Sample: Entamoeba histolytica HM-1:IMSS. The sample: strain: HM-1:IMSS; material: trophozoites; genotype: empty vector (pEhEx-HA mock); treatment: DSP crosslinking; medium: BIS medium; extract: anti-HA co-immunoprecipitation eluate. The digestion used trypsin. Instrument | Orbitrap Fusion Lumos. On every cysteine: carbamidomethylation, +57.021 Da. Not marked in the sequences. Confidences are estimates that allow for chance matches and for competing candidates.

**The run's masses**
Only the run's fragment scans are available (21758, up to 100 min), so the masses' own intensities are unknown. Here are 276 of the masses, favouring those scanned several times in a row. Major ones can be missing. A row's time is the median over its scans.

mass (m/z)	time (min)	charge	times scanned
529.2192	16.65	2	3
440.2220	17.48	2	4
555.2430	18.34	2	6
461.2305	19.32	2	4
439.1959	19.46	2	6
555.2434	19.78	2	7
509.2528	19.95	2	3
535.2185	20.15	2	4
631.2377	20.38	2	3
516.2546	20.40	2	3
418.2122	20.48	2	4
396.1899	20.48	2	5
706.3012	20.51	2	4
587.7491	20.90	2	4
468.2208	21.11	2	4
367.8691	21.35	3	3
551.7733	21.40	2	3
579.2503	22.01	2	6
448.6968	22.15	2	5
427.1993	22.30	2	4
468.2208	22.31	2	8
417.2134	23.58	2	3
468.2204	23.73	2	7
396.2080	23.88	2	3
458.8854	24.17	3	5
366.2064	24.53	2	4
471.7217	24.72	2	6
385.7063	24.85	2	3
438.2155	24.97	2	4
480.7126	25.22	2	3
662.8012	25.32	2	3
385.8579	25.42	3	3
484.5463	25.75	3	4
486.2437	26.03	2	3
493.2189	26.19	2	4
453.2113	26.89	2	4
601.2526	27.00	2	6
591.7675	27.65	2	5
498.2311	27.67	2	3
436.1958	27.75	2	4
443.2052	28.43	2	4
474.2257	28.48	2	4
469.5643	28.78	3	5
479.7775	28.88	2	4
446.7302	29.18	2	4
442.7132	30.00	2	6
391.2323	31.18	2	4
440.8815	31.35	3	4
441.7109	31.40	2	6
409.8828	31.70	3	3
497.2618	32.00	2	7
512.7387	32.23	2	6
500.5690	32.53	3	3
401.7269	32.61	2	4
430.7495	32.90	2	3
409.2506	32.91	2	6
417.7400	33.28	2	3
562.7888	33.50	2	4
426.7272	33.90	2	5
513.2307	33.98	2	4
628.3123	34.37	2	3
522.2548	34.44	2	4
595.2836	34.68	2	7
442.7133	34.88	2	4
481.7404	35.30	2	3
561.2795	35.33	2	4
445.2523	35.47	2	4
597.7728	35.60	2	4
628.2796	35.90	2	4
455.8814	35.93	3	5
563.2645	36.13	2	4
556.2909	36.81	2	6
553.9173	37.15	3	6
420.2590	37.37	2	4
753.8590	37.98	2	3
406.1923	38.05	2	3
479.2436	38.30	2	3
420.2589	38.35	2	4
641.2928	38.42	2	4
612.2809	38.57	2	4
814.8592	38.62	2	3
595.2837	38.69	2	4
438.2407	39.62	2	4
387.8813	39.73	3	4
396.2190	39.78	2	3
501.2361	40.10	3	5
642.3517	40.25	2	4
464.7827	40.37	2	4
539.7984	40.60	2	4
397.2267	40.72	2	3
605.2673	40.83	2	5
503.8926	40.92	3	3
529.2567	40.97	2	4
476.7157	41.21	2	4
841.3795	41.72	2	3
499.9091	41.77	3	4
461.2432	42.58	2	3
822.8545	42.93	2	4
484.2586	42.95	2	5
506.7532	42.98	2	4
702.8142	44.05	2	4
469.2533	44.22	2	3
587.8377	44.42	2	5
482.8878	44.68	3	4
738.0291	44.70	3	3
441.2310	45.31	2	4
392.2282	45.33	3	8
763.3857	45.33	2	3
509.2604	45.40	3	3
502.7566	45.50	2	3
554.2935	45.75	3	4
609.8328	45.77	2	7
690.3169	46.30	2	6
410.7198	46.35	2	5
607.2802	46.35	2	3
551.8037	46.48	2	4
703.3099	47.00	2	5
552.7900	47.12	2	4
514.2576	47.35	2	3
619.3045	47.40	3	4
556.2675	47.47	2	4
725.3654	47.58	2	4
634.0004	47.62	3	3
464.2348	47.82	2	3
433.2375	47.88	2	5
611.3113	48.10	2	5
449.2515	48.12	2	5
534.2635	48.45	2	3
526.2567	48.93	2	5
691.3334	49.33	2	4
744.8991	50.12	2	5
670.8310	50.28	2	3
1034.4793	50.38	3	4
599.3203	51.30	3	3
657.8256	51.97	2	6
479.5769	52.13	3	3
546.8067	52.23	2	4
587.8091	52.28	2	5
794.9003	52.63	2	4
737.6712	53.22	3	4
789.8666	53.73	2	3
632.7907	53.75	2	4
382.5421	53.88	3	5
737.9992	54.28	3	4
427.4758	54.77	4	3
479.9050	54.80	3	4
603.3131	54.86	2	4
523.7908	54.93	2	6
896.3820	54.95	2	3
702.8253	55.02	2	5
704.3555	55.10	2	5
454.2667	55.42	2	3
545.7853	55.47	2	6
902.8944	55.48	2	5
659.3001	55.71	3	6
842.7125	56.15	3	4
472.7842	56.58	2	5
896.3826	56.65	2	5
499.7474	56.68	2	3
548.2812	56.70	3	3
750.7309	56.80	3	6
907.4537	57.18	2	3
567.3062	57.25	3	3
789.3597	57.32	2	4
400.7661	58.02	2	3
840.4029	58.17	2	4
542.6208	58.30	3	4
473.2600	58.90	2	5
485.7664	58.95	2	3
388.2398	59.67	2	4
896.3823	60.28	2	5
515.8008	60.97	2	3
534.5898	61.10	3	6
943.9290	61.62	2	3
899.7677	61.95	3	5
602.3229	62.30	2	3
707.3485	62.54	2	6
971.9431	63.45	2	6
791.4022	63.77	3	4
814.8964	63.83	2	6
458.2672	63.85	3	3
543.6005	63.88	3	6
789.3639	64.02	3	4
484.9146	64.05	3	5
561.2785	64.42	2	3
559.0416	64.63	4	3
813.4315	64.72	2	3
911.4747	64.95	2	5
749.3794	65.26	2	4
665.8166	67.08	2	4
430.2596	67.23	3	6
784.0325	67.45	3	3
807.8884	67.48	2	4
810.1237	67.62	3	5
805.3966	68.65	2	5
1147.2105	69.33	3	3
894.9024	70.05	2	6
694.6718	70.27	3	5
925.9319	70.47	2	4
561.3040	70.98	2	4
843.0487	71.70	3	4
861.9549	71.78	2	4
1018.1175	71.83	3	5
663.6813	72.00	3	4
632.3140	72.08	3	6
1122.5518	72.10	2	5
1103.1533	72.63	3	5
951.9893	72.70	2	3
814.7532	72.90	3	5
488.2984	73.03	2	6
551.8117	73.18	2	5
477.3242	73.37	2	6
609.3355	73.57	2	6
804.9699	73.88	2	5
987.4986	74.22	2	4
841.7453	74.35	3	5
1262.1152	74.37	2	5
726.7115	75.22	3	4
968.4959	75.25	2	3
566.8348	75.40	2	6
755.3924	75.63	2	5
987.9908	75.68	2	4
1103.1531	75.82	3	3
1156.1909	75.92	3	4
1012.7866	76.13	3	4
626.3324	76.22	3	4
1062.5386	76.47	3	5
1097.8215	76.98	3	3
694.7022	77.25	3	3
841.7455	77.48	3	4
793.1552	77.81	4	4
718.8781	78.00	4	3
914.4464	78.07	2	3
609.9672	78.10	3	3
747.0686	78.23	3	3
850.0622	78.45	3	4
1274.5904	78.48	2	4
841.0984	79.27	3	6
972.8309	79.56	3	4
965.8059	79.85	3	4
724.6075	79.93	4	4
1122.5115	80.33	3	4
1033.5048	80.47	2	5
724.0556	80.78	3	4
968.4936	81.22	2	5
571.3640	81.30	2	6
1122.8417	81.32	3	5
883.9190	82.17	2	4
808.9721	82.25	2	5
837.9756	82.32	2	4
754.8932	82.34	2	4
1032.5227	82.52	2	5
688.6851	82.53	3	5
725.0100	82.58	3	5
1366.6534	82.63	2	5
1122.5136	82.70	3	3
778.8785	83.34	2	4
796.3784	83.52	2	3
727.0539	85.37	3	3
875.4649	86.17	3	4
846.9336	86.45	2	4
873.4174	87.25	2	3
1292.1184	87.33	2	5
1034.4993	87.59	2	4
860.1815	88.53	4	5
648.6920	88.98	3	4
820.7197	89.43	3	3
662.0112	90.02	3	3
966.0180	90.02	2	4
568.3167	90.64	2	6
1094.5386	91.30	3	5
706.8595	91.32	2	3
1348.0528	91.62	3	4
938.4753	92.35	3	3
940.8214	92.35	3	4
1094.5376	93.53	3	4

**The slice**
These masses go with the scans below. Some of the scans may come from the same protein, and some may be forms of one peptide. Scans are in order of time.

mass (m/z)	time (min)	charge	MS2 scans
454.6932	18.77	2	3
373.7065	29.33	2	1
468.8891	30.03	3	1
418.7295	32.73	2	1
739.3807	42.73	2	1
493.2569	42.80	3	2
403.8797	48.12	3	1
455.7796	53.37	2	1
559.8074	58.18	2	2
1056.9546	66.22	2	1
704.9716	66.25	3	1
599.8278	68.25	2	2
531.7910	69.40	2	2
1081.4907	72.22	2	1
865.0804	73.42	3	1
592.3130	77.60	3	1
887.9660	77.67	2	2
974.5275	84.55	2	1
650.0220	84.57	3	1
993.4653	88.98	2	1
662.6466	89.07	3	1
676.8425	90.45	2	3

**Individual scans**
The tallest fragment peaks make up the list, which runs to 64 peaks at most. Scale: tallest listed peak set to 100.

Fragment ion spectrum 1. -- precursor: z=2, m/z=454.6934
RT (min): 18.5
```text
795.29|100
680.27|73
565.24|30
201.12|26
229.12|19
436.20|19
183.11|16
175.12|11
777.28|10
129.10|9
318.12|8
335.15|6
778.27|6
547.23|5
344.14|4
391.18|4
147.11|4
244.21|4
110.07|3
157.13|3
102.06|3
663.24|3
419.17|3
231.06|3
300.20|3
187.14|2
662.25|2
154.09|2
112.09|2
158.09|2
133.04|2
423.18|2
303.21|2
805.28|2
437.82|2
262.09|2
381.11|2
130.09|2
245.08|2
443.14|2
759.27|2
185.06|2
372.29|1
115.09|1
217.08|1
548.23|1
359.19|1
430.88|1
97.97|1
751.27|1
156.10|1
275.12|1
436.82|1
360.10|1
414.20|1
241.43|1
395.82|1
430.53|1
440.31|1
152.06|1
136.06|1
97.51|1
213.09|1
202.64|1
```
Hits:
* LDDETCR [0.99]
Fragment matches:
| m/z | ion |
|---|---|
| 102.06 | immonium E |
| 112.09 | immonium R-17 |
| 133.04 | immonium C(cam) |
| 158.09 | y1-17 |
| 175.12 | y1 |
| 201.12 | a2 |
| 217.08 | internal DE-28 |
| 229.12 | b2 |
| 231.06 | internal DD |
| 245.08 | internal DE |
| 262.09 | internal TC |
| 318.12 | y2-17 |
| 335.15 | y2 |
| 344.14 | b3 |
| 360.10 | internal DDE |
| 419.17 | y3-17 |
| 436.20 | y3 |
| 547.23 | y4-18 |
| 565.24 | y4 |
| 662.25 | y5-18 |
| 663.24 | y5-17 |
| 680.27 | y5 |
| 777.28 | y6-18 |
| 778.27 | y6-17 |
| 795.29 | y6 |

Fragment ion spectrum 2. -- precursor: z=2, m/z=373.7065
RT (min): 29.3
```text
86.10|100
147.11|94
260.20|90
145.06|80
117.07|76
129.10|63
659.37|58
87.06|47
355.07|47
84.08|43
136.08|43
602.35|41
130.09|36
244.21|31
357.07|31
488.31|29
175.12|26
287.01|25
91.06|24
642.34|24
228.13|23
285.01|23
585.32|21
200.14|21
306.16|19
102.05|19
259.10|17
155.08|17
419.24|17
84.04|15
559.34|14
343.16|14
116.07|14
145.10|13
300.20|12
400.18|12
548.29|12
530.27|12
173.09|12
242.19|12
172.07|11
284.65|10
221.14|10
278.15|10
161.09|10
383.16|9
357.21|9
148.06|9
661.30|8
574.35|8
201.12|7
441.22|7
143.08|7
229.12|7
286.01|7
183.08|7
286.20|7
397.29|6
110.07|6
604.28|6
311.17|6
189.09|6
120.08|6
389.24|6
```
Hits:
* SGNLDLK [0.99]
Fragment matches:
| m/z | ion |
|---|---|
| 84.08 | immonium K-17 |
| 86.10 | immonium L/I |
| 87.06 | immonium N |
| 117.07 | a2 |
| 129.10 | y1-18 |
| 130.09 | y1-17 |
| 145.06 | b2 |
| 147.11 | y1 |
| 172.07 | internal GN |
| 200.14 | internal NL-28 |
| 201.12 | internal LD-28 |
| 228.13 | internal NL |
| 229.12 | internal LD |
| 242.19 | y2-18 |
| 259.10 | b3 |
| 260.20 | y2 |
| 343.16 | internal NLD |
| 357.21 | y3-18 |
| 400.18 | internal GNLD |
| 488.31 | y4 |
| 585.32 | y5-17 |
| 602.35 | y5 |
| 642.34 | y6-17 |
| 659.37 | y6 |

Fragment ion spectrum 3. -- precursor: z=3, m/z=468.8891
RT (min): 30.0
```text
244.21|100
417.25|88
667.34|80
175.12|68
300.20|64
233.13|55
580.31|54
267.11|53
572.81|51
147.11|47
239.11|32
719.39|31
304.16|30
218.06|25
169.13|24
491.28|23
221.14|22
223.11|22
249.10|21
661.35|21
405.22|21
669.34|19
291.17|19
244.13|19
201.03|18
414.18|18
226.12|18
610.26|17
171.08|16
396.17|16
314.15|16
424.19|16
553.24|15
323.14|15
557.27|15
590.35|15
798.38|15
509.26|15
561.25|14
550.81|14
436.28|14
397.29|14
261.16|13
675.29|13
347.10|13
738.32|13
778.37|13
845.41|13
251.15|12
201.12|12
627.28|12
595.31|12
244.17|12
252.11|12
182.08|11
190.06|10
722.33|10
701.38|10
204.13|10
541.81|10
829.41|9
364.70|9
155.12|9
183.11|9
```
Hits:
* ATHNEGQSYLER [0.99]
Fragment matches:
| m/z | ion |
|---|---|
| 175.12 | y1 |
| 304.16 | y2 |
| 417.25 | y3 |
| 424.19 | b4 |
| 553.24 | b5 |
| 580.31 | y4 |
| 610.26 | b6 |
| 667.34 | y5 |
| 738.32 | b7 |
| 778.37 | y6-17 |

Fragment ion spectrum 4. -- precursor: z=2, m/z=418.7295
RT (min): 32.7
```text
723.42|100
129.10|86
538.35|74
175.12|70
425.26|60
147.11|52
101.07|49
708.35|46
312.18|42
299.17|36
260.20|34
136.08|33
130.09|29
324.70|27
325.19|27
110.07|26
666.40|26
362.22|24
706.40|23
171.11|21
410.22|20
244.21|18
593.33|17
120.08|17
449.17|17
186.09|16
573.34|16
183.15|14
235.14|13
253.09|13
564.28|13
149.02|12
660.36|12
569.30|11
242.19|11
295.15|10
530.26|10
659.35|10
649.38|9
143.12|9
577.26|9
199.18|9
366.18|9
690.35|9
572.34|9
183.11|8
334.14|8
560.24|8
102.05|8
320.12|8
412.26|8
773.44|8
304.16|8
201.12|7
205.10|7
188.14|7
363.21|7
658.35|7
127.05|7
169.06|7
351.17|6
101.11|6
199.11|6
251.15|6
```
Hits:
* KDGFELK [0.98]
Fragment matches:
| m/z | ion |
|---|---|
| 101.11 | a1 |
| 102.05 | immonium E |
| 120.08 | immonium F |
| 129.10 | y1-18 |
| 130.09 | y1-17 |
| 147.11 | y1 |
| 242.19 | y2-18 |
| 260.20 | y2 |
| 410.22 | precursor-17^2+ |
| 560.24 | b5-17 |
| 577.26 | b5 |
| 593.33 | y5 |
| 690.35 | b6 |
| 708.35 | y6 |
Further peaks fit a co-eluting peptide: LGQLIHR/2 at m/z 418.76, with b2 171.11, y1 175.12, b3 299.17, y2 312.18, b4 412.26, y3 425.26, y4 538.35, y5 666.40, y6 723.42

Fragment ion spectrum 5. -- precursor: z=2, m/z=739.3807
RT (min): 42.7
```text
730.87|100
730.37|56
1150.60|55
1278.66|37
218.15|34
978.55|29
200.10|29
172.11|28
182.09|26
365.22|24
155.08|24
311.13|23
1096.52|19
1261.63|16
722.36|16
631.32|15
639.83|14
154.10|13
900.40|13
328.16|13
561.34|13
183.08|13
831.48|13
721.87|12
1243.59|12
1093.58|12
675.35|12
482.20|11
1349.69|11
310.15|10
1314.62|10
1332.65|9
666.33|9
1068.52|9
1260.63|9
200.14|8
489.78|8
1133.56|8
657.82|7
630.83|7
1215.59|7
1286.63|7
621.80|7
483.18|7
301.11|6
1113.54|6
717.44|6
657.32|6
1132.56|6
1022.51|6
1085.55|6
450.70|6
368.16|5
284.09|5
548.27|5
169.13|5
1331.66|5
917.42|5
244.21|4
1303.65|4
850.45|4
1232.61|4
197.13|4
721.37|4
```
Hits:
* QAQGDFNRPVFAK [0.99]
Fragment matches:
| m/z | ion |
|---|---|
| 169.13 | internal PV-28 |
| 172.11 | a2 |
| 182.09 | b2-18 |
| 183.08 | b2-17 |
| 197.13 | internal PV |
| 200.10 | b2 |
| 200.14 | y2-18 |
| 218.15 | y2 |
| 301.11 | internal QGD |
| 310.15 | b3-18 |
| 311.13 | b3-17 |
| 328.16 | b3 |
| 365.22 | y3 |
| 368.16 | b4-17 |
| 450.70 | b8-17^2+ |
| 482.20 | b5-18 |
| 483.18 | b5-17 |
| 489.78 | y8^2+ |
| 548.27 | b10-18^2+ |
| 561.34 | y5 |
| 621.80 | b11-18^2+ |
| 630.83 | y11-18^2+ |
| 631.32 | y11-17^2+ |
| 639.83 | y11^2+ |
| 657.32 | b12-18^2+ |
| 657.82 | b12-18^2+ isotope |
| 666.33 | b12^2+ |
| 675.35 | y12^2+ |
| 717.44 | y6 |
| 730.37 | precursor-18^2+ |
| 730.87 | precursor-17^2+ |
| 831.48 | y7 |
| 900.40 | b8-17 |
| 917.42 | b8 |
| 978.55 | y8 |
| 1085.55 | a10 |
| 1093.58 | y9 |
| 1096.52 | b10-17 |
| 1113.54 | b10 |
| 1133.56 | y10-17 |
| 1150.60 | y10 |
| 1243.59 | b11-17 |
| 1261.63 | y11-17 |
| 1278.66 | y11 |
| 1303.65 | a12 |
| 1314.62 | b12-17 |
| 1331.66 | b12 |
| 1349.69 | y12 |

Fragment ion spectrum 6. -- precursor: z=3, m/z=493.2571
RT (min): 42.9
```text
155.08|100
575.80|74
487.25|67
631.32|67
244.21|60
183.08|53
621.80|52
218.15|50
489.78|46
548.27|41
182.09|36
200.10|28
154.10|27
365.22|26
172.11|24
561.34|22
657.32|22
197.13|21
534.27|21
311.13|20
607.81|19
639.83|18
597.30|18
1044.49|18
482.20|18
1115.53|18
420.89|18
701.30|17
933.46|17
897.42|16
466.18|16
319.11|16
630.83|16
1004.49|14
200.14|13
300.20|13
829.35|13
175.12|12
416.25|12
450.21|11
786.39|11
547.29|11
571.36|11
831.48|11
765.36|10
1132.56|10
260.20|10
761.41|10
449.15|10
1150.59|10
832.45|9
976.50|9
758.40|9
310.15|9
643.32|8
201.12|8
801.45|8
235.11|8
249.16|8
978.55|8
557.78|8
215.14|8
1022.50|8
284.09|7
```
The same neutral mass as scan 5, in a different charge state and at about the same time. Recurring here: that scan's b2, y2, y3, y5, y7, y8, y8^2+ and y11^2+.
Hits:
* QAQGDFNRPVFAK [0.99]
Fragment matches:
| m/z | ion |
|---|---|
| 172.11 | a2 |
| 182.09 | b2-18 |
| 183.08 | b2-17 |
| 197.13 | internal PV |
| 200.10 | b2 |
| 200.14 | y2-18 |
| 201.12 | y2-17 |
| 218.15 | y2 |
| 310.15 | b3-18 |
| 311.13 | b3-17 |
| 365.22 | y3 |
| 416.25 | y7^2+ |
| 450.21 | b8-18^2+ |
| 482.20 | b5-18 |
| 487.25 | precursor-18^3+ |
| 489.78 | y8^2+ |
| 547.29 | y9^2+ |
| 548.27 | b10-18^2+ |
| 561.34 | y5 |
| 575.80 | y10^2+ |
| 621.80 | b11-18^2+ |
| 630.83 | y11-18^2+ |
| 631.32 | y11-17^2+ |
| 639.83 | y11^2+ |
| 657.32 | b12-18^2+ |
| 831.48 | y7 |
| 978.55 | y8 |

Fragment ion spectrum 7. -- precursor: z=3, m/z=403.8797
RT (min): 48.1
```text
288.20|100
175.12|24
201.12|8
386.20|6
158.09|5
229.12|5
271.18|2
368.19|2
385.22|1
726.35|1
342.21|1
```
Hits: no peptide assigned

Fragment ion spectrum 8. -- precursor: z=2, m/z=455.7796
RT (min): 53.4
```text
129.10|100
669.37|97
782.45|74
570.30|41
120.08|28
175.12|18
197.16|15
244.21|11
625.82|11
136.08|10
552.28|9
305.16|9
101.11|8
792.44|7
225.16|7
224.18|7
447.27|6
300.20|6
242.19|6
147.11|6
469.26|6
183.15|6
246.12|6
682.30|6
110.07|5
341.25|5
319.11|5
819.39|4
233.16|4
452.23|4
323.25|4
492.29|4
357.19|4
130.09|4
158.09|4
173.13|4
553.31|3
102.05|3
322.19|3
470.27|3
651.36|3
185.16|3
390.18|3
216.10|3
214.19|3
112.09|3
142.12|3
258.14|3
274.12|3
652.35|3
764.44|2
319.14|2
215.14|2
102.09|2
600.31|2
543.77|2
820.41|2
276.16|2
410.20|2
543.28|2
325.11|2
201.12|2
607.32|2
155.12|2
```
Hits:
* KLVTFFR [0.99]
Fragment matches:
| m/z | ion |
|---|---|
| 101.11 | a1 |
| 112.09 | immonium R-17 |
| 120.08 | immonium F |
| 158.09 | y1-17 |
| 173.13 | internal VT-28 |
| 175.12 | y1 |
| 201.12 | internal VT |
| 214.19 | a2 |
| 224.18 | b2-18 |
| 225.16 | b2-17 |
| 242.19 | b2 |
| 305.16 | y2-17 |
| 322.19 | y2 |
| 323.25 | b3-18 |
| 341.25 | b3 |
| 447.27 | precursor-17^2+ |
| 452.23 | y3-17 |
| 469.26 | y3 |
| 570.30 | y4 |
| 651.36 | y5-18 |
| 652.35 | y5-17 |
| 669.37 | y5 |
| 764.44 | y6-18 |
| 782.45 | y6 |

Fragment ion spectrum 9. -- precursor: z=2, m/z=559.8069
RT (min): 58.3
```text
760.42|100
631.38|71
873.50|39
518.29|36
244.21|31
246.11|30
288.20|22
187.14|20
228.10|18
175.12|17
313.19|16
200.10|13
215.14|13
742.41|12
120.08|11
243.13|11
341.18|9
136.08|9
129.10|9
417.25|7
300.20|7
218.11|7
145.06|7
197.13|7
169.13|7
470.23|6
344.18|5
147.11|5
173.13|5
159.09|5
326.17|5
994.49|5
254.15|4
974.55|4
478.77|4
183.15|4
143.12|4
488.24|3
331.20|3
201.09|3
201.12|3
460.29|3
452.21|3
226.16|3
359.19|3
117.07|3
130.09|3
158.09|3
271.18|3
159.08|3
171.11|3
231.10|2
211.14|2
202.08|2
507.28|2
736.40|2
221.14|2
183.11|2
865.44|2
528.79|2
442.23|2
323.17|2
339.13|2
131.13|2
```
Hits:
* SGTLELTELR [0.99]
Fragment matches:
| m/z | ion |
|---|---|
| 117.07 | a2 |
| 145.06 | b2 |
| 158.09 | y1-17 |
| 159.08 | internal GT |
| 175.12 | y1 |
| 187.14 | internal TL-28 |
| 197.13 | internal TL-18 |
| 215.14 | internal TL |
| 218.11 | a3 |
| 228.10 | b3-18 |
| 231.10 | internal TE |
| 243.13 | internal LE |
| 246.11 | b3 |
| 271.18 | y2-17 |
| 288.20 | y2 |
| 326.17 | internal TLE-18 |
| 331.20 | a4 |
| 341.18 | b4-18 |
| 344.18 | internal TLE |
| 359.19 | b4 |
| 417.25 | y3 |
| 470.23 | b5-18 |
| 478.77 | y8-18^2+ |
| 488.24 | b5 |
| 507.28 | y9-18^2+ |
| 518.29 | y4 |
| 631.38 | y5 |
| 742.41 | y6-18 |
| 760.42 | y6 |
| 873.50 | y7 |
| 974.55 | y8 |

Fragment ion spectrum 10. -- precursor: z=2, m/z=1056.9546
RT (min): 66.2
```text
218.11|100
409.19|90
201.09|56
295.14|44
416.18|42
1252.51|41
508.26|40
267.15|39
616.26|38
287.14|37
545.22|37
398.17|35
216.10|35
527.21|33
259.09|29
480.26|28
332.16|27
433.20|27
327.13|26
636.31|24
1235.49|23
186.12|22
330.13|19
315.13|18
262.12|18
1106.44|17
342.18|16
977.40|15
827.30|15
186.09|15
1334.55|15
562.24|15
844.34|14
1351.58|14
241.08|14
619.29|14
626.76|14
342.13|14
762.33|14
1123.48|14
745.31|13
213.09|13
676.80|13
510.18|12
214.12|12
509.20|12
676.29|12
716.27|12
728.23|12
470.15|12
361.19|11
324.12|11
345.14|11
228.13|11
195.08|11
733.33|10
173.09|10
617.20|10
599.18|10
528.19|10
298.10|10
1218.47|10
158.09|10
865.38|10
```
Hits:
* FFNVQNDEEEVAEETNAQ [0.99]
Fragment matches:
| m/z | ion |
|---|---|
| 158.09 | internal NA-28 |
| 186.09 | internal NA |
| 186.12 | internal NV-28 |
| 201.09 | y2-17 |
| 214.12 | internal NV |
| 216.10 | internal TN |
| 218.11 | y2 |
| 228.13 | internal VQ |
| 241.08 | internal EE-18 |
| 259.09 | internal EE |
| 262.12 | internal FN |
| 267.15 | a2 |
| 287.14 | internal TNA |
| 295.14 | b2 |
| 315.13 | y3-17 |
| 327.13 | internal ETN-18 |
| 330.13 | internal AEE |
| 332.16 | y3 |
| 342.18 | internal NVQ |
| 345.14 | internal ETN |
| 361.19 | internal FNV |
| 409.19 | b3 |
| 416.18 | y4-17 |
| 433.20 | y4 |
| 480.26 | a4 |
| 508.26 | b4 |
| 545.22 | y5-17 |
| 562.24 | y5 |
| 619.29 | b5-17 |
| 636.31 | b5 |
| 733.33 | b6-17 |
| 762.33 | y7 |
| 865.38 | b7 |
| 977.40 | b8-17 |
| 1106.44 | b9-17 |
| 1123.48 | b9 |
| 1235.49 | b10-17 |
| 1252.51 | b10 |
| 1334.55 | b11-17 |
| 1351.58 | b11 |

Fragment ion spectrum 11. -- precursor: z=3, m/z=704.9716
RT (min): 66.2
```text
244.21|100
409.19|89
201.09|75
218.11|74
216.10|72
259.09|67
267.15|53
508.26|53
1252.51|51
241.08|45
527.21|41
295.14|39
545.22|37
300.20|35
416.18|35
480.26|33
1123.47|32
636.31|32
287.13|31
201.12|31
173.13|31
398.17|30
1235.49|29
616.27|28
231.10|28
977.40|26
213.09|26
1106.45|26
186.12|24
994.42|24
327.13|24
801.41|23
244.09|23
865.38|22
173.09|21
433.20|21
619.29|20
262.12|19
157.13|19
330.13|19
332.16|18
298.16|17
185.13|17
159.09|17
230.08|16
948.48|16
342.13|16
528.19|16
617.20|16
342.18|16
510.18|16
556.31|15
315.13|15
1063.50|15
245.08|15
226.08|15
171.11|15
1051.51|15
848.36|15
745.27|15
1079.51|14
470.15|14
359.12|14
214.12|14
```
Same neutral mass as scan 10, at another charge and at about the same time. Shared peaks include scan 10's b4, b5, b7, b9, b10, y2, y3 and y4.
Hits:
* FFNVQNDEEEVAEETNAQ [0.99]
Fragment matches:
| m/z | ion |
|---|---|
| 171.11 | internal VA |
| 186.12 | internal NV-28 |
| 201.09 | y2-17 |
| 213.09 | internal ET-18 |
| 214.12 | internal NV |
| 216.10 | internal TN |
| 218.11 | y2 |
| 230.08 | internal ND |
| 231.10 | internal ET |
| 241.08 | internal EE-18 |
| 245.08 | internal DE |
| 259.09 | internal EE |
| 262.12 | internal FN |
| 267.15 | a2 |
| 287.13 | internal TNA |
| 295.14 | b2 |
| 315.13 | y3-17 |
| 330.13 | internal AEE |
| 332.16 | y3 |
| 342.18 | internal NVQ |
| 359.12 | internal NDE |
| 409.19 | b3 |
| 416.18 | y4-17 |
| 433.20 | y4 |
| 480.26 | a4 |
| 508.26 | b4 |
| 545.22 | y5-17 |
| 619.29 | b5-17 |
| 636.31 | b5 |
| 848.36 | b7-17 |
| 865.38 | b7 |
| 977.40 | b8-17 |
| 994.42 | b8 |
| 1106.45 | b9-17 |
| 1123.47 | b9 |
| 1235.49 | b10-17 |
| 1252.51 | b10 |

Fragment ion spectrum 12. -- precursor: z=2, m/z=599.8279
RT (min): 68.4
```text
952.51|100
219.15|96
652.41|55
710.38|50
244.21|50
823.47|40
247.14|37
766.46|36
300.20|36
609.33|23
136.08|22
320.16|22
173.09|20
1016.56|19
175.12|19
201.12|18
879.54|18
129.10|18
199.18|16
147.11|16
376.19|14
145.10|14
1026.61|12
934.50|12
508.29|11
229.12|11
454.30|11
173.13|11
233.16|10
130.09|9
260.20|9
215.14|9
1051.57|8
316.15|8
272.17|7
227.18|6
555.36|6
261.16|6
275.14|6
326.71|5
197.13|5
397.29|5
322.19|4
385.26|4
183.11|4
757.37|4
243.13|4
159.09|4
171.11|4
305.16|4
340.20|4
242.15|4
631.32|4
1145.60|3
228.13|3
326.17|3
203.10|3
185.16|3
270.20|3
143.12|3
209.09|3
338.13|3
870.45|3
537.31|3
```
Hits:
* FVELTTSVFR [0.99]
Fragment matches:
| m/z | ion |
|---|---|
| 175.12 | y1 |
| 197.13 | internal LT-18 |
| 201.12 | internal VE-28 |
| 203.10 | internal TT |
| 215.14 | internal LT |
| 219.15 | a2 |
| 229.12 | internal VE |
| 243.13 | internal EL |
| 247.14 | b2 |
| 305.16 | y2-17 |
| 322.19 | y2 |
| 376.19 | b3 |
| 508.29 | y4 |
| 609.33 | y5 |
| 710.38 | y6 |
| 823.47 | y7 |
| 934.50 | y8-18 |
| 952.51 | y8 |
| 1051.57 | y9 |
Further peaks fit a co-eluting peptide: TAFINPGILPR/2 at m/z 599.85, with b2 173.09, y2 272.17, b3 320.16, y3 385.26, y5 555.36, y6 652.41, y7 766.46, y8 879.54, y9 1026.61

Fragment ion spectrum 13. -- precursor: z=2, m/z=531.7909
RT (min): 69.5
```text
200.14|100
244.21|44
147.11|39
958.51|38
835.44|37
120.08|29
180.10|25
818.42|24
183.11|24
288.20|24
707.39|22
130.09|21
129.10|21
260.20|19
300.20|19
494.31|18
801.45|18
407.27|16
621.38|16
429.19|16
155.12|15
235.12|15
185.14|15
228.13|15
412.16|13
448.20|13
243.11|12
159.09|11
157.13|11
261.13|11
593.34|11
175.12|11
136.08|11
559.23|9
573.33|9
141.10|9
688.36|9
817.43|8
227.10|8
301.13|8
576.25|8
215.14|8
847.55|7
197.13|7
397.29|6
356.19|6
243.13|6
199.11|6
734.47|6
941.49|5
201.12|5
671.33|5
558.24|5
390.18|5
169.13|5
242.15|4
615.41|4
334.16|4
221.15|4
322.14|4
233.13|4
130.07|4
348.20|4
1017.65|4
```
Hits:
* NLQNWFIK [0.99]
Fragment matches:
| m/z | ion |
|---|---|
| 120.08 | immonium F |
| 129.10 | y1-18 |
| 130.09 | y1-17 |
| 147.11 | y1 |
| 159.09 | immonium W |
| 200.14 | a2 |
| 228.13 | b2 |
| 260.20 | y2 |
| 356.19 | b3 |
| 407.27 | y3 |
| 429.19 | internal QNW |
| 448.20 | internal NWF |
| 576.25 | internal QNWF |
| 593.34 | y4 |
| 707.39 | y5 |
| 818.42 | y6-17 |
| 835.44 | y6 |

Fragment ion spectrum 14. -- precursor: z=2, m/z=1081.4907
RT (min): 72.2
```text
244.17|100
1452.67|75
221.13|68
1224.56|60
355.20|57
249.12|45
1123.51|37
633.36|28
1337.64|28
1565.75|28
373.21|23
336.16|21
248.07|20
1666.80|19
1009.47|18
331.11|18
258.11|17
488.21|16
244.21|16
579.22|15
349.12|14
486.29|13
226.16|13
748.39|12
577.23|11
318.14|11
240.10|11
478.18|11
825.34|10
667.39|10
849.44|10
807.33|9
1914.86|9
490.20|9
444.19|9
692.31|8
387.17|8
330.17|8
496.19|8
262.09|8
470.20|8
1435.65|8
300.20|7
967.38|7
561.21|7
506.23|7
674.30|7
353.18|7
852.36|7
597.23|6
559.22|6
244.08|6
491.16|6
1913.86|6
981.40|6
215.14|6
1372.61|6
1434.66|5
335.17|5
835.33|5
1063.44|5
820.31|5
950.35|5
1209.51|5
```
Hits:
* TFSCTIDLTNCTDFIEPK [0.99]
Fragment matches:
| m/z | ion |
|---|---|
| 215.14 | internal TI |
| 221.13 | a2 |
| 226.16 | y2-18 |
| 244.08 | internal CT-18 |
| 244.17 | y2 |
| 248.07 | internal SC |
| 249.12 | b2 |
| 262.09 | internal CT |
| 318.14 | b3-18 |
| 330.17 | internal TID |
| 331.11 | internal SCT-18 |
| 336.16 | b3 |
| 349.12 | internal SCT |
| 355.20 | y3-18 |
| 373.21 | y3 |
| 478.18 | b4-18 |
| 486.29 | y4 |
| 490.20 | internal CTID |
| 491.16 | internal NCTD |
| 496.19 | b4 |
| 579.22 | b5-18 |
| 597.23 | b5 |
| 633.36 | y5 |
| 692.31 | b6-18 |
| 748.39 | y6 |
| 807.33 | b7-18 |
| 825.34 | b7 |
| 849.44 | y7 |
| 1009.47 | y8 |
| 1123.51 | y9 |
| 1224.56 | y10 |
| 1337.64 | y11 |
| 1434.66 | y12-18 |
| 1435.65 | y12-17 |
| 1452.67 | y12 |
| 1565.75 | y13 |
| 1666.80 | y14 |
| 1913.86 | y16 |
| 1914.86 | y16 isotope |

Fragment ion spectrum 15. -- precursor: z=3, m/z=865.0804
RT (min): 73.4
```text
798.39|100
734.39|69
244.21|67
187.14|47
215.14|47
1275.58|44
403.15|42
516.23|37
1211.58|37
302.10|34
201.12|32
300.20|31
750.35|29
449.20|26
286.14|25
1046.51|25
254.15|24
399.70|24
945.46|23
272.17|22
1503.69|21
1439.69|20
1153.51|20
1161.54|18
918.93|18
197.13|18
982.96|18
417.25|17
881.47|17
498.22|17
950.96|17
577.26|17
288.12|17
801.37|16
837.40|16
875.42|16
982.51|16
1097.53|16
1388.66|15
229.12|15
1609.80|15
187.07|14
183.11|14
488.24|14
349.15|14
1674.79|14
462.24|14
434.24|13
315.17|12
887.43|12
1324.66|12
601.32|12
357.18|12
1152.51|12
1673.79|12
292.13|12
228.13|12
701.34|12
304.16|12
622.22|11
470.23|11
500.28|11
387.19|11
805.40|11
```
Hits:
* LTGEDIGAYGLDINDTFPHM[+15.9949]LER [0.99]
Fragment matches:
| m/z | ion |
|---|---|
| 187.07 | internal GE |
| 187.14 | a2 |
| 197.13 | b2-18 |
| 201.12 | internal DI-28 |
| 215.14 | b2 |
| 228.13 | internal IN |
| 229.12 | internal DI |
| 254.15 | b3-18 |
| 286.14 | internal DIG |
| 288.12 | internal TGE |
| 292.13 | internal GAY |
| 302.10 | internal GED |
| 304.16 | y2 |
| 349.15 | internal GAYG |
| 357.18 | internal DIGA |
| 399.70 | y6^2+ |
| 403.15 | internal TGED |
| 417.25 | y3 |
| 449.20 | internal YGLD |
| 488.24 | a5 |
| 498.22 | b5-18 |
| 500.28 | y4-64 |
| 516.23 | b5 |
| 701.34 | y5 |
| 734.39 | y6-64 |
| 798.39 | y6 |
| 805.40 | y14-64^2+ |
| 837.40 | y14^2+ |
| 881.47 | y7-64 |
| 918.93 | y15^2+ |
| 945.46 | y7 |
| 950.96 | y17-64^2+ |
| 982.51 | y8-64 |
| 982.96 | y17^2+ |
| 1046.51 | y8 |
| 1097.53 | y9-64 |
| 1161.54 | y9 |
| 1211.58 | y10-64 |
| 1275.58 | y10 |
| 1324.66 | y11-64 |
| 1388.66 | y11 |
| 1439.69 | y12-64 |
| 1503.69 | y12 |
| 1609.80 | y14-64 |
| 1673.79 | y14 |
| 1674.79 | y14 isotope |

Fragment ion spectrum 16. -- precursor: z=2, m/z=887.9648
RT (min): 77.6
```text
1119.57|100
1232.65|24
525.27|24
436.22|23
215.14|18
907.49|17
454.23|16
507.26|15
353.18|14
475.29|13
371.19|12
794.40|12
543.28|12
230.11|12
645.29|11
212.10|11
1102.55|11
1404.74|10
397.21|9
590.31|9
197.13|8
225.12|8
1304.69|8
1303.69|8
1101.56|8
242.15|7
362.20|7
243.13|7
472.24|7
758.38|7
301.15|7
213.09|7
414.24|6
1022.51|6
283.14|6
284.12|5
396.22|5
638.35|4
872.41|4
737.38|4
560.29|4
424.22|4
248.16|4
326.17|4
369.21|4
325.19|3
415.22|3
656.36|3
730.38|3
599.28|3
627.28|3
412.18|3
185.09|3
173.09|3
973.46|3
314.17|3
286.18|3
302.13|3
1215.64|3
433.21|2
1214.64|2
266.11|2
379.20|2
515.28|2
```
Hits:
* EIQTALPDLGFDLNTK [0.99]
Fragment matches:
| m/z | ion |
|---|---|
| 173.09 | internal TA |
| 185.09 | internal PD-28 |
| 212.10 | internal QT-18 |
| 213.09 | internal PD |
| 215.14 | a2 |
| 225.12 | b2-18 |
| 230.11 | internal QT |
| 242.15 | internal IQ |
| 243.13 | b2 |
| 248.16 | y2 |
| 283.14 | internal QTA-18 |
| 286.18 | internal TAL |
| 301.15 | internal QTA |
| 326.17 | internal LPD |
| 353.18 | b3-18 |
| 362.20 | y3 |
| 371.19 | b3 |
| 397.21 | internal ALPD |
| 414.24 | internal IQTA |
| 433.21 | internal DLGF |
| 454.23 | b4-18 |
| 472.24 | b4 |
| 475.29 | y4 |
| 515.28 | a5 |
| 525.27 | b5-18 |
| 543.28 | b5 |
| 560.29 | y10^2+ |
| 590.31 | y5 |
| 638.35 | b6-18 |
| 645.29 | internal PDLGFD |
| 656.36 | b6 |
| 737.38 | y6 |
| 794.40 | y7 |
| 907.49 | y8 |
| 1022.51 | y9 |
| 1101.56 | y10-18 |
| 1102.55 | y10-17 |
| 1119.57 | y10 |
| 1214.64 | y11-18 |
| 1215.64 | y11-18 isotope |
| 1232.65 | y11 |
| 1303.69 | y12 |
| 1304.69 | y12 isotope |
| 1404.74 | y13 |

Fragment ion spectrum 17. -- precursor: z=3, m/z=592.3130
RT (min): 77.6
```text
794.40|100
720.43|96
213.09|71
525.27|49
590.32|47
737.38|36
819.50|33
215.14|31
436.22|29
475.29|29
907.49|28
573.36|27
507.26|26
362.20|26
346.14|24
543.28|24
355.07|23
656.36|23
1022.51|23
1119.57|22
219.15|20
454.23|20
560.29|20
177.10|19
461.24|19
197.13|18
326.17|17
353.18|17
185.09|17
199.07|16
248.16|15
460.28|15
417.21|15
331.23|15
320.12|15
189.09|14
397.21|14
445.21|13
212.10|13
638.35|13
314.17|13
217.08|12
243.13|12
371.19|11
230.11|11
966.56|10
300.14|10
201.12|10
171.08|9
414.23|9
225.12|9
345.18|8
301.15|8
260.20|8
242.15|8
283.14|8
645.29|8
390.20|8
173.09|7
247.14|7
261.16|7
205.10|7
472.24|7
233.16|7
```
Same neutral mass as scan 16, in a different charge state and at about the same time. Recurring here: that scan's y4, y5, y6, y7, y8, y9, y10 and y10^2+.
Hits:
* EIQTALPDLGFDLNTK [0.99]
Fragment matches:
| m/z | ion |
|---|---|
| 173.09 | y3-17^2+ |
| 177.10 | internal GF-28 |
| 185.09 | internal PD-28 |
| 205.10 | internal GF |
| 212.10 | internal QT-18 |
| 213.09 | internal PD |
| 215.14 | a2 |
| 225.12 | b2-18 |
| 230.11 | internal QT |
| 242.15 | internal IQ |
| 243.13 | b2 |
| 248.16 | y2 |
| 283.14 | internal QTA-18 |
| 301.15 | internal QTA |
| 320.12 | internal GFD |
| 326.17 | internal LPD |
| 345.18 | y3-17 |
| 353.18 | b3-18 |
| 362.20 | y3 |
| 371.19 | b3 |
| 397.21 | internal ALPD |
| 414.23 | internal IQTA |
| 454.23 | b4-18 |
| 472.24 | b4 |
| 475.29 | y4 |
| 525.27 | b5-18 |
| 543.28 | b5 |
| 560.29 | y10^2+ |
| 590.32 | y5 |
| 638.35 | b6-18 |
| 645.29 | internal PDLGFD |
| 656.36 | b6 |
| 737.38 | y6 |
| 794.40 | y7 |
| 907.49 | y8 |
| 1022.51 | y9 |
| 1119.57 | y10 |
Further peaks fit a co-eluting peptide: ESFVFLEAIK/2 at m/z 591.82, with b2 217.08, y2 260.20, y3 331.23, y4 460.28, y5 573.36, y6 720.43, y7 819.50, y8 966.56

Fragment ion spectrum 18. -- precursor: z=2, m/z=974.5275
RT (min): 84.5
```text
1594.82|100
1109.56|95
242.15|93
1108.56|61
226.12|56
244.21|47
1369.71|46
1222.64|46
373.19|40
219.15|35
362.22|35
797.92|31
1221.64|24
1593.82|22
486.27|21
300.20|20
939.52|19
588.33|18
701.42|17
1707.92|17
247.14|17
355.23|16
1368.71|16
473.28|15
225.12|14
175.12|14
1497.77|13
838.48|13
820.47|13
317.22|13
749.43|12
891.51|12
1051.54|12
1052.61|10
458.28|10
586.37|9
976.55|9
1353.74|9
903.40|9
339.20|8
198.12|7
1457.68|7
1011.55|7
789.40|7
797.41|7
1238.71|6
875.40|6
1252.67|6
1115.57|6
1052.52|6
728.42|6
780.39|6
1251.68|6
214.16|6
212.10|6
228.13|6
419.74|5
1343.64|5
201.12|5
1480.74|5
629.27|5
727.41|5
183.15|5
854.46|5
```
Hits:
* IQLPQFIGCAAYLGQIR [0.99]
Fragment matches:
| m/z | ion |
|---|---|
| 175.12 | y1 |
| 214.16 | a2 |
| 225.12 | b2-17 |
| 242.15 | b2 |
| 339.20 | internal QLP |
| 355.23 | b3 |
| 373.19 | internal PQF |
| 473.28 | y4 |
| 486.27 | internal LPQF |
| 586.37 | y5 |
| 727.41 | b6 |
| 749.43 | y6 |
| 797.41 | y14^2+ |
| 820.47 | y7 |
| 891.51 | y8 |
| 1051.54 | y9 |
| 1108.56 | y10 |
| 1221.64 | y11 |
| 1368.71 | y12 |
| 1593.82 | y14 |

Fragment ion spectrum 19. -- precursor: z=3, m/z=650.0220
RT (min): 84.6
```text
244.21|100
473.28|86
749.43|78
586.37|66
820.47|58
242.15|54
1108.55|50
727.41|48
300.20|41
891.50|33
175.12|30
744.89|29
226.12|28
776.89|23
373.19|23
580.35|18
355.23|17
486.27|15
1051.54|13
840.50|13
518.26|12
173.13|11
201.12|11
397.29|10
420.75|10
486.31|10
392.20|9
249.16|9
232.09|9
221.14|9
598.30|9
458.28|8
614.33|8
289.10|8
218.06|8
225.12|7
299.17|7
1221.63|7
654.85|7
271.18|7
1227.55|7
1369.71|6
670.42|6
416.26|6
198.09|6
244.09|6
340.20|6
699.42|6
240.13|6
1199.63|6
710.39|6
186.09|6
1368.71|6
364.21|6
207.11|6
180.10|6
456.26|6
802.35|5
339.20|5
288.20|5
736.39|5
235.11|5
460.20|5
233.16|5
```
Same neutral mass as scan 18, at another charge and at about the same time. Recurring here: that scan's y5, y6, y7, y8, y9, y10, y11 and y12.
Hits:
* IQLPQFIGCAAYLGQIR [0.99]
Fragment matches:
| m/z | ion |
|---|---|
| 175.12 | y1 |
| 186.09 | internal GQ |
| 207.11 | internal AY-28 |
| 218.06 | internal GC |
| 225.12 | b2-17 |
| 226.12 | internal PQ |
| 235.11 | internal AY |
| 242.15 | b2 |
| 271.18 | y2-17 |
| 288.20 | y2 |
| 289.10 | internal GCA |
| 299.17 | internal LGQ |
| 339.20 | internal QLP |
| 355.23 | b3 |
| 373.19 | internal PQF |
| 416.26 | y3 |
| 456.26 | y4-17 |
| 473.28 | y4 |
| 486.27 | internal LPQF |
| 580.35 | b5 |
| 586.37 | y5 |
| 699.42 | a6 |
| 710.39 | b6-17 |
| 727.41 | b6 |
| 749.43 | y6 |
| 820.47 | y7 |
| 840.50 | b7 |
| 891.50 | y8 |
| 1051.54 | y9 |
| 1108.55 | y10 |
| 1221.63 | y11 |
| 1368.71 | y12 |
| 1369.71 | y12 isotope |

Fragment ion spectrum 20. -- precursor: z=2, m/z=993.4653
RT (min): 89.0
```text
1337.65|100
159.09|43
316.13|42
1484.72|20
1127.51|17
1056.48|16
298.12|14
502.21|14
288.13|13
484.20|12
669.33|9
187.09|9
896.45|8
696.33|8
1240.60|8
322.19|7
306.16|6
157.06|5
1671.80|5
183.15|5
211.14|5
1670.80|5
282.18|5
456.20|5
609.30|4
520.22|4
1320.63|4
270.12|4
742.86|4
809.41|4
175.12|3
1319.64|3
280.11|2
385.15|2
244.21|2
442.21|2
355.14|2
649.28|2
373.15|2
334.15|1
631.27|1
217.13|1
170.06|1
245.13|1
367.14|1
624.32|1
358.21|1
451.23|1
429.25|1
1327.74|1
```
Hits:
* EWWFPLACSISGTEFR [0.99]
Fragment matches:
| m/z | ion |
|---|---|
| 159.09 | immonium W |
| 175.12 | y1 |
| 183.15 | internal PL-28 |
| 211.14 | internal PL |
| 217.13 | internal FP-28 |
| 245.13 | internal FP |
| 282.18 | internal PLA |
| 288.13 | a2 |
| 298.12 | b2-18 |
| 306.16 | internal WF-28 |
| 316.13 | b2 |
| 322.19 | y2 |
| 334.15 | internal WF |
| 358.21 | internal FPL |
| 429.25 | internal FPLA |
| 442.21 | internal PLAC |
| 451.23 | y3 |
| 484.20 | b3-18 |
| 502.21 | b3 |
| 609.30 | y5 |
| 631.27 | b4-18 |
| 649.28 | b4 |
| 669.33 | y12^2+ |
| 696.33 | y6 |
| 742.86 | y13^2+ |
| 809.41 | y7 |
| 896.45 | y8 |
| 1056.48 | y9 |
| 1127.51 | y10 |
| 1240.60 | y11 |
| 1319.64 | y12-18 |
| 1320.63 | y12-17 |
| 1337.65 | y12 |
| 1484.72 | y13 |
| 1670.80 | y14 |
| 1671.80 | y14 isotope |

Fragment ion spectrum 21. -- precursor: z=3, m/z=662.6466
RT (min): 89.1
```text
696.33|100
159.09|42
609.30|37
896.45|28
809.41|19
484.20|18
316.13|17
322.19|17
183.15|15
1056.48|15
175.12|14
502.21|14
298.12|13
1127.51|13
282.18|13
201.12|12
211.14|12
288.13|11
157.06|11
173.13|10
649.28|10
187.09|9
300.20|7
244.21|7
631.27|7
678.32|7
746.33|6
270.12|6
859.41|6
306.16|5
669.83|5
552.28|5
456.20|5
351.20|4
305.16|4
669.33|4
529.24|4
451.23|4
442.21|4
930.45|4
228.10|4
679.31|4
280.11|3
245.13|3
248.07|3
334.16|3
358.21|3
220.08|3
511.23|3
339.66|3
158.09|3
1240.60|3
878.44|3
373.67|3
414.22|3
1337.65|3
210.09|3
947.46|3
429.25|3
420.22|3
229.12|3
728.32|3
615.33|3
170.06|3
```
The same neutral mass as scan 20, in a different charge state and at about the same time. Recurring here: scan 20's y6, y7, y8, y9, y10, y11, y12 and y12^2+.
Hits:
* EWWFPLACSISGTEFR [0.99]
Fragment matches:
| m/z | ion |
|---|---|
| 158.09 | y1-17 |
| 159.09 | immonium W |
| 173.13 | internal SI-28 |
| 175.12 | y1 |
| 183.15 | internal PL-28 |
| 201.12 | internal SI |
| 211.14 | internal PL |
| 220.08 | internal CS-28 |
| 245.13 | internal FP |
| 248.07 | internal CS |
| 282.18 | internal PLA |
| 288.13 | a2 |
| 298.12 | b2-18 |
| 305.16 | y2-17 |
| 306.16 | internal WF-28 |
| 316.13 | b2 |
| 322.19 | y2 |
| 334.16 | internal WF |
| 339.66 | y6-18^2+ |
| 358.21 | internal FPL |
| 429.25 | internal FPLA |
| 442.21 | internal PLAC |
| 451.23 | y3 |
| 484.20 | b3-18 |
| 502.21 | b3 |
| 529.24 | internal PLACS |
| 552.28 | y4 |
| 609.30 | y5 |
| 631.27 | b4-18 |
| 649.28 | b4 |
| 669.33 | y12^2+ |
| 669.83 | y12^2+ isotope |
| 678.32 | y6-18 |
| 679.31 | y6-17 |
| 696.33 | y6 |
| 728.32 | b5-18 |
| 746.33 | b5 |
| 809.41 | y7 |
| 859.41 | b6 |
| 878.44 | y8-18 |
| 896.45 | y8 |
| 930.45 | b7 |
| 1056.48 | y9 |
| 1127.51 | y10 |
| 1240.60 | y11 |
| 1337.65 | y12 |

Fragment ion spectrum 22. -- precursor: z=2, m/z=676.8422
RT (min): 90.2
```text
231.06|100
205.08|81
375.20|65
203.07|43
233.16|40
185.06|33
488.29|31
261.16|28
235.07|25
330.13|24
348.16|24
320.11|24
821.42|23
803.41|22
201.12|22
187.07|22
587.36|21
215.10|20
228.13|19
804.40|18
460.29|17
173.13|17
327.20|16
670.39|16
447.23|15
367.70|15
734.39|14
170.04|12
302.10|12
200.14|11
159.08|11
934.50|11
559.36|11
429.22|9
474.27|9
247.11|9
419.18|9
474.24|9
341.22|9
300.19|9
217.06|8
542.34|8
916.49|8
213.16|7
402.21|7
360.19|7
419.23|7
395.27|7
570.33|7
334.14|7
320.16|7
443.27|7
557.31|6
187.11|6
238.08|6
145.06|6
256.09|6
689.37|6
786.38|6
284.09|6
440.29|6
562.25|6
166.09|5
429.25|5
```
Hits:
* FLNLVM[+15.9949]SLVDDA [0.99]
Fragment matches:
| m/z | ion |
|---|---|
| 173.13 | internal SL-28 |
| 187.07 | y2-18 |
| 187.11 | internal VD-28 |
| 200.14 | internal LN-28 |
| 201.12 | internal SL |
| 203.07 | internal DD-28 |
| 205.08 | y2 |
| 213.16 | internal LV |
| 215.10 | internal VD |
| 217.06 | internal M[+15.9949]S-18 |
| 228.13 | internal LN |
| 231.06 | internal DD |
| 233.16 | a2 |
| 235.07 | internal M[+15.9949]S |
| 247.11 | internal VM[+15.9949] |
| 261.16 | b2 |
| 300.19 | internal SLV |
| 302.10 | y3-18 |
| 320.11 | y3 |
| 327.20 | internal NLV |
| 330.13 | internal VDD |
| 334.14 | internal VM[+15.9949]S |
| 341.22 | internal LNL |
| 348.16 | internal M[+15.9949]SL |
| 360.19 | internal LVM[+15.9949] |
| 375.20 | b3 |
| 419.18 | y4 |
| 440.29 | internal LNLV |
| 447.23 | internal LVM[+15.9949]S |
| 460.29 | a4 |
| 474.24 | internal NLVM[+15.9949] |
| 488.29 | b4 |
| 559.36 | a5 |
| 570.33 | b5-17 |
| 587.36 | b5 |
| 670.39 | b6-64 |
| 734.39 | b6 |
| 803.41 | b7-18 |
| 804.40 | b7-17 |
| 821.42 | b7 |
| 916.49 | b8-18 |
| 934.50 | b8 |

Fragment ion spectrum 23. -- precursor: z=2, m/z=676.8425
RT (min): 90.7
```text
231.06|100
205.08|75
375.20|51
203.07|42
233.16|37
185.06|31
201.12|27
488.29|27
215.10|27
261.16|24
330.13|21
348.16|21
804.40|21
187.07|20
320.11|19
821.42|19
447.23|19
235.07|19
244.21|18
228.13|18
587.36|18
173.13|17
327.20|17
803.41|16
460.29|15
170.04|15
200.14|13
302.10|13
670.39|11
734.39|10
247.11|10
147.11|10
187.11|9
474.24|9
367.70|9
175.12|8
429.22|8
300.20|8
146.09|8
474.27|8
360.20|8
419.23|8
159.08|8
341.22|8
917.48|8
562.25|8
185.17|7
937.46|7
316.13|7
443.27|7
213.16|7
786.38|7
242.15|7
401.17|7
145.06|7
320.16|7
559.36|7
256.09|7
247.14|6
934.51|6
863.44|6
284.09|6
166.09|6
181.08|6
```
The same precursor as scan 22. Shared peaks include scan 22's b3, b4, b5, b6, b7, b8, y2 and y3.
Hits:
* FLNLVM[+15.9949]SLVDDA [0.99]
Fragment matches:
| m/z | ion |
|---|---|
| 187.07 | y2-18 |
| 205.08 | y2 |
| 233.16 | a2 |
| 261.16 | b2 |
| 302.10 | y3-18 |
| 320.11 | y3 |
| 327.20 | internal NLV |
| 330.13 | internal VDD |
| 341.22 | internal LNL |
| 348.16 | internal M[+15.9949]SL |
| 360.20 | internal LVM[+15.9949] |
| 375.20 | b3 |
| 401.17 | y4-18 |
| 447.23 | internal LVM[+15.9949]S |
| 460.29 | a4 |
| 474.24 | internal NLVM[+15.9949] |
| 488.29 | b4 |
| 559.36 | a5 |
| 587.36 | b5 |
| 670.39 | b6-64 |
| 734.39 | b6 |
| 803.41 | b7-18 |
| 804.40 | b7-17 |
| 821.42 | b7 |
| 917.48 | b8-17 |
| 934.51 | b8 |

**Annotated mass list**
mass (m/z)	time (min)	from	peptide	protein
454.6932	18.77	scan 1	LDDETCR	Grainin, putative (B1N4A1)
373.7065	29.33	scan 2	SGNLDLK	Grainin, putative (B1N4A1)
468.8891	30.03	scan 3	ATHNEGQSYLER	Threonylcarbamoyladenosine tRNA methylthiotransferase (C4LW30)
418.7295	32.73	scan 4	KDGFELK	Large ribosomal subunit protein eL22 (C4LW40)
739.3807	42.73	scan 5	QAQGDFNRPVFAK	Grainin, putative (B1N4A1)
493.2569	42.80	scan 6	QAQGDFNRPVFAK	Grainin, putative (B1N4A1)
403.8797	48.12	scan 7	no label	-
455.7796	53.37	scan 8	KLVTFFR	Large ribosomal subunit protein eL22 (C4LW40)
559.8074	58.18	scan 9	SGTLELTELR	Grainin, putative (B1N4A1)
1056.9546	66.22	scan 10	FFNVQNDEEEVAEETNAQ	Large ribosomal subunit protein eL22 (C4LW40)
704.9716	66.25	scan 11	FFNVQNDEEEVAEETNAQ	Large ribosomal subunit protein eL22 (C4LW40)
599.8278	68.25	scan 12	FVELTTSVFR	Grainin, putative (B1N4A1)
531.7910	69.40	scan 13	NLQNWFIK	Grainin, putative (B1N4A1)
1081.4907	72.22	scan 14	TFSCTIDLTNCTDFIEPK	Large ribosomal subunit protein eL22 (C4LW40)
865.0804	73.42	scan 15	LTGEDIGAYGLDINDTFPHM[+15.9949]LER	Threonylcarbamoyladenosine tRNA methylthiotransferase (C4LW30)
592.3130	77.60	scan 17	EIQTALPDLGFDLNTK	Grainin, putative (B1N4A1)
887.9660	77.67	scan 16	EIQTALPDLGFDLNTK	Grainin, putative (B1N4A1)
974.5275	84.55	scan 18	IQLPQFIGCAAYLGQIR	Grainin, putative (B1N4A1)
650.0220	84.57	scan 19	IQLPQFIGCAAYLGQIR	Grainin, putative (B1N4A1)
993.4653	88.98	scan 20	EWWFPLACSISGTEFR	Grainin, putative (B1N4A1)
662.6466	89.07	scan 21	EWWFPLACSISGTEFR	Grainin, putative (B1N4A1)
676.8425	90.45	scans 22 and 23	FLNLVM[+15.9949]SLVDDA	Grainin, putative (B1N4A1)

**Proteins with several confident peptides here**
- Scans 1, 2, 5, 6, 9, 12, 13, 16, 17, 18, 19, 20, 21, 22 and 23: 10 peptides of Grainin, putative (EHI_120360, B1N4A1). These scans cover residues 31-54, 60-69, 79-85, 110-119, 126-148, 166-182 and 191-215 of its 215 residues.
- Scans 3 and 15: 2 peptides of Threonylcarbamoyladenosine tRNA methylthiotransferase (EHI_141830, C4LW30). These scans cover residues 119-130 and 196-218 of its 438 residues.
- Scans 4, 8, 10, 11 and 14: 4 peptides of Large ribosomal subunit protein eL22 (EHI_141940, C4LW40). These scans cover residues 27-51 and 113-137 of its 137 residues.